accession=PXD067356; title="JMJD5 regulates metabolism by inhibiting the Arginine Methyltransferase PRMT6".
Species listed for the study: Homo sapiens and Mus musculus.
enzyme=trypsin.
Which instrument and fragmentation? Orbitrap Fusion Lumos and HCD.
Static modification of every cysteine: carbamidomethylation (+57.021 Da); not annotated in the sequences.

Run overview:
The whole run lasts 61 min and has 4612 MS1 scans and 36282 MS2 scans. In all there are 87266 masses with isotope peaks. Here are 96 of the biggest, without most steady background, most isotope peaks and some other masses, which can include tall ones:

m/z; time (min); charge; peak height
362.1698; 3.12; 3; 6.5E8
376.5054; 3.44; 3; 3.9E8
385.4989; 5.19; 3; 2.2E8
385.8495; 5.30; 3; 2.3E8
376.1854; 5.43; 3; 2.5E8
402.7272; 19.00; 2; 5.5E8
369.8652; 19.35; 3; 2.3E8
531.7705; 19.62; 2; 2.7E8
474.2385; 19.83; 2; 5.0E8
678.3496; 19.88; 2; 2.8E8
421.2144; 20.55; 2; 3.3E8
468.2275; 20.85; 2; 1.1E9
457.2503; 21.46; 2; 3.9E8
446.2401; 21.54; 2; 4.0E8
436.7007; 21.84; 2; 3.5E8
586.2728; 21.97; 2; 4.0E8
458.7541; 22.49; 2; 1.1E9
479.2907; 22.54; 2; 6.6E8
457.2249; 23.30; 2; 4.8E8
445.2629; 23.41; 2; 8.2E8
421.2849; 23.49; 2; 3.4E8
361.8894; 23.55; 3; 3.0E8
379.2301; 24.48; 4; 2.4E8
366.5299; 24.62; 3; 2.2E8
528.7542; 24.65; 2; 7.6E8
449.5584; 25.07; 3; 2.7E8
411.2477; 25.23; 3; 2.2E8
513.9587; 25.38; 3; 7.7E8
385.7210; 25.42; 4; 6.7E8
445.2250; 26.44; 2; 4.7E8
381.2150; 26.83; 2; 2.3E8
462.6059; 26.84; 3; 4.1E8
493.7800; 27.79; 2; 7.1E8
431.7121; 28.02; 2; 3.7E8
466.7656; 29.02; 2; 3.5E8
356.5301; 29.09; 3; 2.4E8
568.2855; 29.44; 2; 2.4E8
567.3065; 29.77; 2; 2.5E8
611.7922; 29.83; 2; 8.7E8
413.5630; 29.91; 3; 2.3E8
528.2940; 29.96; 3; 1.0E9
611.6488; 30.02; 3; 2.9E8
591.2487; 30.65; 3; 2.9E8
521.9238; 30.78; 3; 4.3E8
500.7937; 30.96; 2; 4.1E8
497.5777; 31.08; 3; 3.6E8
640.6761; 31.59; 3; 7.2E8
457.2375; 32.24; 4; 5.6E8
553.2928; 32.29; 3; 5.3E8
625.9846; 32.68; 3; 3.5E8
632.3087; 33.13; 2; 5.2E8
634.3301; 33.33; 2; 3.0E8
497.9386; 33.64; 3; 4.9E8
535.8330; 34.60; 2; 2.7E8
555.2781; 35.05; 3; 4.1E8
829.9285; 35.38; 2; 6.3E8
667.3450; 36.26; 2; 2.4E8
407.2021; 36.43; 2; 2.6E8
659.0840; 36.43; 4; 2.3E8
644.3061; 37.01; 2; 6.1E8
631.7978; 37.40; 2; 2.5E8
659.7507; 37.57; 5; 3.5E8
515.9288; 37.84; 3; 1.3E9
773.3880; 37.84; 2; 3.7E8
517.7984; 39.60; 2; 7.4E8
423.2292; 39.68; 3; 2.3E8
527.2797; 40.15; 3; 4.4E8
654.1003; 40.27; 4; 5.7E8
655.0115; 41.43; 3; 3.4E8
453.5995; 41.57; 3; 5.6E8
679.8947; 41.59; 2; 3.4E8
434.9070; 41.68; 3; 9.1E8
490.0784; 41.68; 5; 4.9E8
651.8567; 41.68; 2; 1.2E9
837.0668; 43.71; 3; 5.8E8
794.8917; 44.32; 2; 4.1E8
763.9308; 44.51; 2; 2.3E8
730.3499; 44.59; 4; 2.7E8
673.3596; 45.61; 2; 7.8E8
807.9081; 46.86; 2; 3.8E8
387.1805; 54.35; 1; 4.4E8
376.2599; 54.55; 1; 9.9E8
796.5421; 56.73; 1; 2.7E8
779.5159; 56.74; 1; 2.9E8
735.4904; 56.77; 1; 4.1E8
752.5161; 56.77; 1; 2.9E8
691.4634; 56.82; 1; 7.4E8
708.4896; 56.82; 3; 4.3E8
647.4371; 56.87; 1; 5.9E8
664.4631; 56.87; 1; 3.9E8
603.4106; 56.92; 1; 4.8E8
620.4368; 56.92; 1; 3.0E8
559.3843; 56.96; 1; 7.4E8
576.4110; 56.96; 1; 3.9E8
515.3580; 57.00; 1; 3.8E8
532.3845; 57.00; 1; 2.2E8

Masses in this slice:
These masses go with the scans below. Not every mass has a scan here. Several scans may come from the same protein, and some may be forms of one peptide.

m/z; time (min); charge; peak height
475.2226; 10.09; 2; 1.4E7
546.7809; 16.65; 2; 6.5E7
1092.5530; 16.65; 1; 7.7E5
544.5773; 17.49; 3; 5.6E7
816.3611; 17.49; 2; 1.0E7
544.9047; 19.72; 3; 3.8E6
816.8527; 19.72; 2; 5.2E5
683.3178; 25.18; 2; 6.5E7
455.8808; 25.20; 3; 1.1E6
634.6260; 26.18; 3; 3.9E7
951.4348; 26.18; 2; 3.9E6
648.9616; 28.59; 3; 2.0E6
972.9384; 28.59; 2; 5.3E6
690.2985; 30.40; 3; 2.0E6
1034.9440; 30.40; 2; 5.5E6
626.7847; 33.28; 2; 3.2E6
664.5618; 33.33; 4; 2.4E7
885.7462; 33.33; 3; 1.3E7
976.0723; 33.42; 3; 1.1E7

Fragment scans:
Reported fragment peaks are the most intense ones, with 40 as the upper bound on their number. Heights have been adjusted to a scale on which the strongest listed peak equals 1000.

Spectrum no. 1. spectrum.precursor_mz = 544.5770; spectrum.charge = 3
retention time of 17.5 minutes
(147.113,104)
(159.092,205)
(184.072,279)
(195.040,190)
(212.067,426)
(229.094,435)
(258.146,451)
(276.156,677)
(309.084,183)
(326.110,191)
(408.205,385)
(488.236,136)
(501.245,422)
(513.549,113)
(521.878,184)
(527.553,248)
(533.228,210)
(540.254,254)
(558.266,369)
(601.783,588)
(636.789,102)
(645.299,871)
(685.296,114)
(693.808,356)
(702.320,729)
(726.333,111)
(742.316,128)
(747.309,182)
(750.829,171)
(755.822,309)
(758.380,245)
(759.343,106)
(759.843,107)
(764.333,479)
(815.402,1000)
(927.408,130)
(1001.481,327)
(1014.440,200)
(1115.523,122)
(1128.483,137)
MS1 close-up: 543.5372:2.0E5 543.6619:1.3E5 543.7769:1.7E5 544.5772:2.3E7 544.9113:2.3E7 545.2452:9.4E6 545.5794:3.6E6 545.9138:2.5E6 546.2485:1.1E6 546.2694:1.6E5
Assignment: NNNSSNWGGGRPDEK - very high
Fragment matches:
147.113	y1
276.156	y2
488.236	y4
758.380	y7
815.402	y8
408.205	y8^2+
1001.481	y9
501.245	y9^2+
1115.523	y10
558.266	y10^2+
601.783	y11^2+
645.299	y12^2+
702.320	y13^2+
759.343	y14^2+
229.094	b2
258.146	y2-18
636.789	y12-17^2+
693.808	y13-17^2+
750.829	y14-17^2+
212.067	b2-17
326.110	b3-17
159.092	imm W
759.843	y14^2+ iso1

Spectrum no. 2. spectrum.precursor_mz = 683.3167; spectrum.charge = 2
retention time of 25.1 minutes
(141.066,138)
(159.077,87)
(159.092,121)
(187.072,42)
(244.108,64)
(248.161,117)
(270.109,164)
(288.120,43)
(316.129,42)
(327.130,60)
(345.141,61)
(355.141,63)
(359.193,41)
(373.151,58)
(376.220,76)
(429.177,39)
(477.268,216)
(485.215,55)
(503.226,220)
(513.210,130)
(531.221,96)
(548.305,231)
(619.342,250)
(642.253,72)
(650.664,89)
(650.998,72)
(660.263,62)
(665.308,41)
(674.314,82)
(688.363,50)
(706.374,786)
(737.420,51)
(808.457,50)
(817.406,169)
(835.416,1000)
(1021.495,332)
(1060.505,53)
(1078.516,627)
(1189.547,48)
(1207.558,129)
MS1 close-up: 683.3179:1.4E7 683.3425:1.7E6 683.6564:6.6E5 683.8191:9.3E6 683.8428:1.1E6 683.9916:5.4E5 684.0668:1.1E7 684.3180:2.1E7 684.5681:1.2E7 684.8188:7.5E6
Assignment: GTEGWESAATQTK - very high
Fragment matches:
248.161	y2
376.220	y3
477.268	y4
548.305	y5
619.342	y6
706.374	y7
835.416	y8
1021.495	y9
1078.516	y10
1207.558	y11
159.077	b2
288.120	b3
345.141	b4
531.221	b5
660.263	b6
359.193	y3-17
688.363	y7-18
817.406	y8-18
1060.505	y10-18
1189.547	y11-18
141.066	b2-18
270.109	b3-18
327.130	b4-18
513.210	b5-18
642.253	b6-18
503.226	a5
674.314	precursor-18^2+
187.072	EG internal
244.108	GW internal
316.129	WE internal
355.141	EGW-18 internal
373.151	EGW internal
159.092	imm W

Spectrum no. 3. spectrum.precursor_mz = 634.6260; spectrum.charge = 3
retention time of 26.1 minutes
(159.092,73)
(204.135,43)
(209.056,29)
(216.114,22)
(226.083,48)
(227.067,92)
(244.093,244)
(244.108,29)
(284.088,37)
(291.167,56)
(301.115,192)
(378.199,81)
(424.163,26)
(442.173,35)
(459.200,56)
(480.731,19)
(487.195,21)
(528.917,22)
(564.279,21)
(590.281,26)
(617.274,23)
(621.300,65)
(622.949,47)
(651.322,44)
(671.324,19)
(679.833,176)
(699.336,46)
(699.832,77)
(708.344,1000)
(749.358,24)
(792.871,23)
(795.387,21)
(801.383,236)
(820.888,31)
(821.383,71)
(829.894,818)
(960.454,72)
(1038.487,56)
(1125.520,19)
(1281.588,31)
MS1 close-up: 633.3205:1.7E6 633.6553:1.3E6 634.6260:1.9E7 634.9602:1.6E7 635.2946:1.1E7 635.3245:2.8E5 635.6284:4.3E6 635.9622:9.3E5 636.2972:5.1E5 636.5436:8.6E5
Assignment: DQGWGGGRQPNQGWSSGK - very high
Fragment matches:
204.135	y2
291.167	y3
378.199	y4
564.279	y5
621.300	y6
749.358	y7
960.454	y9
480.731	y9^2+
651.322	y12^2+
679.833	y13^2+
708.344	y14^2+
801.383	y15^2+
829.894	y16^2+
244.093	b2
301.115	b3
487.195	b4
671.324	y13-17^2+
699.336	y14-18^2+
699.832	y14-17^2+
792.871	y15-17^2+
820.888	y16-18^2+
821.383	y16-17^2+
226.083	b2-18
227.067	b2-17
284.088	b3-17
459.200	a4
216.114	GW-28 internal
244.108	GW internal
159.092	imm W

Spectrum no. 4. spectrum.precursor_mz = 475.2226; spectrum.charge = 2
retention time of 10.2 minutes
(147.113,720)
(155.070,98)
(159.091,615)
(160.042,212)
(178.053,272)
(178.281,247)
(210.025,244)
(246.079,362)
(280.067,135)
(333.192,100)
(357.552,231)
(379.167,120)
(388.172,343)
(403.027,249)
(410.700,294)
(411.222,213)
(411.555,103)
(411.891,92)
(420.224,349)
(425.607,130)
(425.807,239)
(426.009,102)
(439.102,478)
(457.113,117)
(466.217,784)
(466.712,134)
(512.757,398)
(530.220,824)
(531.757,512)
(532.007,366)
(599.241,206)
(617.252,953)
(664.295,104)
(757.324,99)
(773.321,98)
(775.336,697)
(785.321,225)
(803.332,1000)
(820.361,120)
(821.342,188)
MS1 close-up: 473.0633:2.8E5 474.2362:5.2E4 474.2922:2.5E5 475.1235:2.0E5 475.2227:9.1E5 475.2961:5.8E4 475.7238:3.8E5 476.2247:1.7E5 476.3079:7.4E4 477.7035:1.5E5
Assignment: EREDSWK - high
Fragment matches:
147.113	y1
333.192	y2
420.224	y3
664.295	y5
410.700	y6^2+
530.220	b4
617.252	b5
803.332	b6
599.241	b5-18
785.321	b6-18
775.336	a6
466.217	precursor-18^2+
466.712	precursor-17^2+
159.091	imm W

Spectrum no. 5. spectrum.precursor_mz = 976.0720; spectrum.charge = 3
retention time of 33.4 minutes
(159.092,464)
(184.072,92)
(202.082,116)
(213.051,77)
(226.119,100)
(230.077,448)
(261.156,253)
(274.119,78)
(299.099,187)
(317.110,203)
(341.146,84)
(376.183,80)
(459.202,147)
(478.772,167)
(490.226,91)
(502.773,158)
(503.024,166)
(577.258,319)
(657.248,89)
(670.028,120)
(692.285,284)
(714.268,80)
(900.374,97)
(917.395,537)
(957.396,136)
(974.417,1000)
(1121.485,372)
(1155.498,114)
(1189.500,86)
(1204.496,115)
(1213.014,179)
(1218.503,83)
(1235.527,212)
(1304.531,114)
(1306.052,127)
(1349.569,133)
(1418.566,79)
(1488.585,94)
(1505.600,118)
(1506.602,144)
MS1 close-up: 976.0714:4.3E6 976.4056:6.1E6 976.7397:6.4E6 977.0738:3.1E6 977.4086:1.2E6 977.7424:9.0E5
Assignment: NDSWDNNNRSTGGSWNFGPQDSNDNK - very high
Fragment matches:
261.156	y2
376.183	y3
490.226	y4
577.258	y5
692.285	y6
917.395	y8
459.202	y8^2+
974.417	y9
1121.485	y10
1235.527	y11
230.077	b2
317.110	b3
1304.531	b11
1418.566	b13
1505.600	b14
900.374	y8-17
957.396	y9-17
1218.503	y11-17
213.051	b2-17
299.099	b3-18
1488.585	b14-17
202.082	a2
226.119	PQ internal
274.119	SW internal
341.146	PQD internal
657.248	PQDSND internal
159.092	imm W
1506.602	b14 iso1

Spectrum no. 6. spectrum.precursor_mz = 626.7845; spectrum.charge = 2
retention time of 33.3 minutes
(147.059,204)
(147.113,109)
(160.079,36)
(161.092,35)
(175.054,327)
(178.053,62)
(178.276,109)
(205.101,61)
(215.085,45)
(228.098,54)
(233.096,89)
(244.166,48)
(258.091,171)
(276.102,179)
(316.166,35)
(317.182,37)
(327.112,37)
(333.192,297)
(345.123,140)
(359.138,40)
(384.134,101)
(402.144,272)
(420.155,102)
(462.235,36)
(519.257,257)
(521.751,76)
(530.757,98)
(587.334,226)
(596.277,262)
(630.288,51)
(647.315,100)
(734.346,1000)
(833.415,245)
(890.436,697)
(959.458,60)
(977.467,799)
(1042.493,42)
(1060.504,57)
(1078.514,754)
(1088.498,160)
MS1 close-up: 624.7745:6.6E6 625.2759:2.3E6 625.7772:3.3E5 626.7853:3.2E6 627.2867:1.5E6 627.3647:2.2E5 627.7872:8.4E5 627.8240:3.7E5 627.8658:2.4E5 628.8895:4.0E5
Assignment: (carb)-MTSGVSQGEWK - high
Fragment matches:
147.113	y1
333.192	y2
462.235	y3
519.257	y4
647.315	y5
734.346	y6
833.415	y7
890.436	y8
977.467	y9
1078.514	y10
175.054	b1
276.102	b2
420.155	b4
316.166	y2-17
630.288	y5-17
959.458	y9-18
1060.504	y10-18
530.757	y10-18^2+
258.091	b2-18
345.123	b3-18
402.144	b4-18
147.059	a1

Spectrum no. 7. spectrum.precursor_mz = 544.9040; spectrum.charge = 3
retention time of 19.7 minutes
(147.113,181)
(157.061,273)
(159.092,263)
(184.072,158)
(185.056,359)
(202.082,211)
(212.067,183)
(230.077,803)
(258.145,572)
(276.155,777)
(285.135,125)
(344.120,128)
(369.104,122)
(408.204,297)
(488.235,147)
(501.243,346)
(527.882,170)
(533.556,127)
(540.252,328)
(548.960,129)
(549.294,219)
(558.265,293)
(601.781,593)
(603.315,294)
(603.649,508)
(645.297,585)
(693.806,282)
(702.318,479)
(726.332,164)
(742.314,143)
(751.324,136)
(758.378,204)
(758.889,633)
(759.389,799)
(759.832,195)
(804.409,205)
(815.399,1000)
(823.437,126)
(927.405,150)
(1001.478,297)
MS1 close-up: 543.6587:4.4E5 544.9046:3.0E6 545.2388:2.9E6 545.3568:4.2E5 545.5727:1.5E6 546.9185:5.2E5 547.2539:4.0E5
Compared with scan 1, the neutral mass is about 0.98 Da heavier. Shared peaks include that scan's y8, y8^2+, y9, y9^2+, y10^2+, y11^2+, y12^2+ and y13^2+. Moved by the same mass, divided by the ion's charge: scan 1's b2 to 230.077, y14^2+ to 759.832.
Assignment: NN(deam)NSSNWGGGRPDEK - high; or N(deam)NNSSNWGGGRPDEK - very low
Fragment matches (top candidate):
147.113	y1
276.155	y2
488.235	y4
758.378	y7
815.399	y8
408.204	y8^2+
1001.478	y9
501.243	y9^2+
558.265	y10^2+
601.781	y11^2+
645.297	y12^2+
702.318	y13^2+
759.832	y14^2+
230.077	b2
344.120	b3
258.145	y2-18
693.806	y13-17^2+
751.324	y14-17^2+
212.067	b2-18
202.082	a2
159.092	imm W

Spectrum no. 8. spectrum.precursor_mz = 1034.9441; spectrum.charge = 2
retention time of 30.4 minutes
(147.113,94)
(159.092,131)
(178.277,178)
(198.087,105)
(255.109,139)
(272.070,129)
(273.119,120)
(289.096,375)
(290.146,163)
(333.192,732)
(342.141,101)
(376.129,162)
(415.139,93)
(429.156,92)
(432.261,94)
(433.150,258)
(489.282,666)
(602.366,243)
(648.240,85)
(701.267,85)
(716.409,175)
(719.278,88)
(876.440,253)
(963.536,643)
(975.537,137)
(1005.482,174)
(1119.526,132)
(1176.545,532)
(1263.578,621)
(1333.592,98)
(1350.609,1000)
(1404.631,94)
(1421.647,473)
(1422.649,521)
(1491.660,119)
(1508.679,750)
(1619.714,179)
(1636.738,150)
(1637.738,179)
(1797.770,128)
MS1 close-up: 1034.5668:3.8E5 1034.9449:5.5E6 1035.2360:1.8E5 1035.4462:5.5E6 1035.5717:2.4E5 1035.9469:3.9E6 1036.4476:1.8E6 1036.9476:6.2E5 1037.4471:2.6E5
Assignment: GSQCQSASSGNECNLGVWK - very high
Fragment matches:
147.113	y1
333.192	y2
432.261	y3
489.282	y4
602.366	y5
716.409	y6
876.440	y7
1005.482	y8
1119.526	y9
1176.545	y10
1263.578	y11
1350.609	y12
1421.647	y13
1508.679	y14
1636.738	y15
273.119	b3
433.150	b4
648.240	b6
719.278	b7
1333.592	y12-17
1404.631	y13-17
1491.660	y14-17
1619.714	y15-17
255.109	b3-18
415.139	b4-18
701.267	b7-18
289.096	QC internal
376.129	SQC internal
159.092	imm W
1422.649	y13 iso1
1637.738	y15 iso1

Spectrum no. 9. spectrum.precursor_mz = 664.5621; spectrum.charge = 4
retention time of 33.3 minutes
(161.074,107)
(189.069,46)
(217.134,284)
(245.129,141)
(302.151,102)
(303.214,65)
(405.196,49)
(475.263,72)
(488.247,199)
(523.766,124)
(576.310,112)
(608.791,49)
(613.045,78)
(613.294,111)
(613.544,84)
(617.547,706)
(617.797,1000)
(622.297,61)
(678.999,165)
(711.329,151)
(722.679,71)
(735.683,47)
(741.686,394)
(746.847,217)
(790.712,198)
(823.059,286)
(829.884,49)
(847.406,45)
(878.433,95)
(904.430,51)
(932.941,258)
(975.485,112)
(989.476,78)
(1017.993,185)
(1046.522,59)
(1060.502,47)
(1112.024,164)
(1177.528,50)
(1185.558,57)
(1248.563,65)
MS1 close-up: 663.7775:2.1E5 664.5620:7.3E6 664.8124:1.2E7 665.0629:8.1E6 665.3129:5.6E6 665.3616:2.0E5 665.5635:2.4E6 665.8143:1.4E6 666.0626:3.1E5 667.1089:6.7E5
Assignment: GMPFGMGLGNTSRSTDAPSQSTGDRK - very high
Fragment matches:
303.214	y2
475.263	y4
576.310	y5
878.433	y8
975.485	y9
488.247	y9^2+
1046.522	y10
523.766	y10^2+
847.406	y16^2+
904.430	y17^2+
932.941	y18^2+
622.297	y18^3+
989.476	y19^2+
1017.993	y20^2+
678.999	y20^3+
722.679	y21^3+
1112.024	y22^2+
741.686	y22^3+
1185.558	y23^2+
790.712	y23^3+
823.059	y24^3+
617.547	y24^4+
189.069	b2
161.074	a2
217.134	PF-28 internal
245.129	PF internal
302.151	PFG internal
617.797	y24^4+ iso1

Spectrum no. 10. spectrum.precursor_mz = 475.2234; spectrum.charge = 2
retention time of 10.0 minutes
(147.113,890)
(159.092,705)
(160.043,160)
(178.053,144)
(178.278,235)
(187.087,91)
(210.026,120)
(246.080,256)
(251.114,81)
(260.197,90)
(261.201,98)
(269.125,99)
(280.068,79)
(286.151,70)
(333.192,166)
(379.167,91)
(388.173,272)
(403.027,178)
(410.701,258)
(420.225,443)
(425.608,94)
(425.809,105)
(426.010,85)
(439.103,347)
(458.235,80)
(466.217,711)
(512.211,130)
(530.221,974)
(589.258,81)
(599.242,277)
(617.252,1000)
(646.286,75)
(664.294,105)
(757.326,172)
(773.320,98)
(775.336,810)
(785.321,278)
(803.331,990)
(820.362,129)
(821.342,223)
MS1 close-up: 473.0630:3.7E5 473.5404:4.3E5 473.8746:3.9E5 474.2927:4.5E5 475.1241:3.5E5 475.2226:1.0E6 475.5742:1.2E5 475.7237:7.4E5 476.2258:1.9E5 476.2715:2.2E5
The same precursor as scan 4 and at about the same time. Recurring here: that scan's b4, b5, b6, y1, y2, y3, y5 and y6^2+.
Assignment: EREDSWK - high
Fragment matches:
147.113	y1
333.192	y2
420.225	y3
664.294	y5
410.701	y6^2+
286.151	b2
530.221	b4
617.252	b5
803.331	b6
646.286	y5-18
269.125	b2-17
512.211	b4-18
599.242	b5-18
785.321	b6-18
589.258	a5
775.336	a6
466.217	precursor-18^2+
159.092	imm W

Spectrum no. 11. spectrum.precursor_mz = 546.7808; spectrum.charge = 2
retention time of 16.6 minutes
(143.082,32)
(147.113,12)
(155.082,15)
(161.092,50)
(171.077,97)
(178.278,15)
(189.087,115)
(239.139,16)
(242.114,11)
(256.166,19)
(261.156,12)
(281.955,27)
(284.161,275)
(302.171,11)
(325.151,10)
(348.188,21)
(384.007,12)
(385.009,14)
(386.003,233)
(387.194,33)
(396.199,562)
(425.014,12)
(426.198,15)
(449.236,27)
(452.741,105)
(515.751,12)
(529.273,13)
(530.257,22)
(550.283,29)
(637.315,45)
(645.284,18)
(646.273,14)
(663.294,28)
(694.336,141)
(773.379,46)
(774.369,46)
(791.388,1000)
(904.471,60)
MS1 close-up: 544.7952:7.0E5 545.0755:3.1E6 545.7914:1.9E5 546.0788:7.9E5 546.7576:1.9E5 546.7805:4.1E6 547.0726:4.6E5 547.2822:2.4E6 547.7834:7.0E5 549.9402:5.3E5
Assignment: STLPGSTTSNK - very high
Fragment matches:
147.113	y1
261.156	y2
348.188	y3
449.236	y4
550.283	y5
637.315	y6
694.336	y7
791.388	y8
396.199	y8^2+
904.471	y9
452.741	y9^2+
189.087	b2
302.171	b3
773.379	y8-18
774.369	y8-17
387.194	y8-18^2+
171.077	b2-18
284.161	b3-18
161.092	a2
155.082	PG internal
242.114	PGS internal

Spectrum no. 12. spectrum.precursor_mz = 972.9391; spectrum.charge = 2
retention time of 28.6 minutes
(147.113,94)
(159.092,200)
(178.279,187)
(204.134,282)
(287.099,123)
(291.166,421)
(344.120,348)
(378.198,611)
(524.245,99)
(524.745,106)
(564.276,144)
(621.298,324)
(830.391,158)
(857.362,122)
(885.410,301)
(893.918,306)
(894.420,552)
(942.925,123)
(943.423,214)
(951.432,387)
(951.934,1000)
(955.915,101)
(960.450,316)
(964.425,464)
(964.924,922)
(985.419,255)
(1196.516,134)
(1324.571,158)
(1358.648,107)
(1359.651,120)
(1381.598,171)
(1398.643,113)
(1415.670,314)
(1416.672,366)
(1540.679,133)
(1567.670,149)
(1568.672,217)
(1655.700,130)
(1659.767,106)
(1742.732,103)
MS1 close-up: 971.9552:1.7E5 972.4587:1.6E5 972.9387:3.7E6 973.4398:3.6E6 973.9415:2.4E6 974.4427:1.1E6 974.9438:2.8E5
Against scan 3, the neutral mass is about 43.01 Da heavier. Recurring here: that scan's y2, y3, y4, y5, y6 and y9. Moved by the same mass: scan 3's b2 to 287.099, b3 to 344.120.
Assignment: (carb)-DQGWGGGRQPNQGWSSGK - high
Fragment matches:
147.113	y1
204.134	y2
291.166	y3
378.198	y4
564.276	y5
621.298	y6
960.450	y9
1358.648	y13
1415.670	y14
893.918	y17^2+
287.099	b2
344.120	b3
857.362	b8
985.419	b9
1196.516	b11
1324.571	b12
1381.598	b13
1567.670	b14
943.423	y9-17
1398.643	y14-17
885.410	y17-17^2+
964.425	precursor-17^2+
159.092	imm W
894.420	y17^2+ iso1
964.924	precursor-17^2+ iso1
1359.651	y13 iso1
1416.672	y14 iso1
1568.672	b14 iso1

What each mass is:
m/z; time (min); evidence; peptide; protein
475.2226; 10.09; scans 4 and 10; EREDSWK; TNRC6B
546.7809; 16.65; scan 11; STLPGSTTSNK; TNRC6B
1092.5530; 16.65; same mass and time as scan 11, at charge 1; STLPGSTTSNK; TNRC6B
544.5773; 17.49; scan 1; NNNSSNWGGGRPDEK; TNRC6B
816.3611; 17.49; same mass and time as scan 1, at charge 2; NNNSSNWGGGRPDEK; TNRC6B
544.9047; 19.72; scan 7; NN(deam)NSSNWGGGRPDEK (site uncertain); TNRC6B
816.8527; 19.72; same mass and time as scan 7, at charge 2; NN(deam)NSSNWGGGRPDEK (site uncertain); TNRC6B
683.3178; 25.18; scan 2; GTEGWESAATQTK; TNRC6B
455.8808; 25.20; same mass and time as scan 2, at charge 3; GTEGWESAATQTK; TNRC6B
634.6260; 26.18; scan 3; DQGWGGGRQPNQGWSSGK; TNRC6B
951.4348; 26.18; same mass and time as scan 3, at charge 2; DQGWGGGRQPNQGWSSGK; TNRC6B
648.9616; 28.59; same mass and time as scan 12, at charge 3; (carb)-DQGWGGGRQPNQGWSSGK; TNRC6B
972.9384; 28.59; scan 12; (carb)-DQGWGGGRQPNQGWSSGK; TNRC6B
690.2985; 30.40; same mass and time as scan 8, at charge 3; GSQCQSASSGNECNLGVWK; TNRC6B
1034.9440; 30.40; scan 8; GSQCQSASSGNECNLGVWK; TNRC6B
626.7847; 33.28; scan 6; (carb)-MTSGVSQGEWK; TNRC6B
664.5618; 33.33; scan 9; GMPFGMGLGNTSRSTDAPSQSTGDRK; TNRC6B
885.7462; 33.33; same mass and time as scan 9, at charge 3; GMPFGMGLGNTSRSTDAPSQSTGDRK; TNRC6B
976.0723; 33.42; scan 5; NDSWDNNNRSTGGSWNFGPQDSNDNK; TNRC6B

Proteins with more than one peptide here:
- Scans 1, 2, 3, 4, 5, 6, 7, 8, 9, 10, 11 and 12: 9 peptides of Trinucleotide repeat-containing gene 6B protein (TNRC6B, Q9UPQ9). These scans cover residues 229-239, 242-260, 393-418, 452-458, 470-495, 502-512, 649-661, 703-717 and 729-746 of its 1833 residues.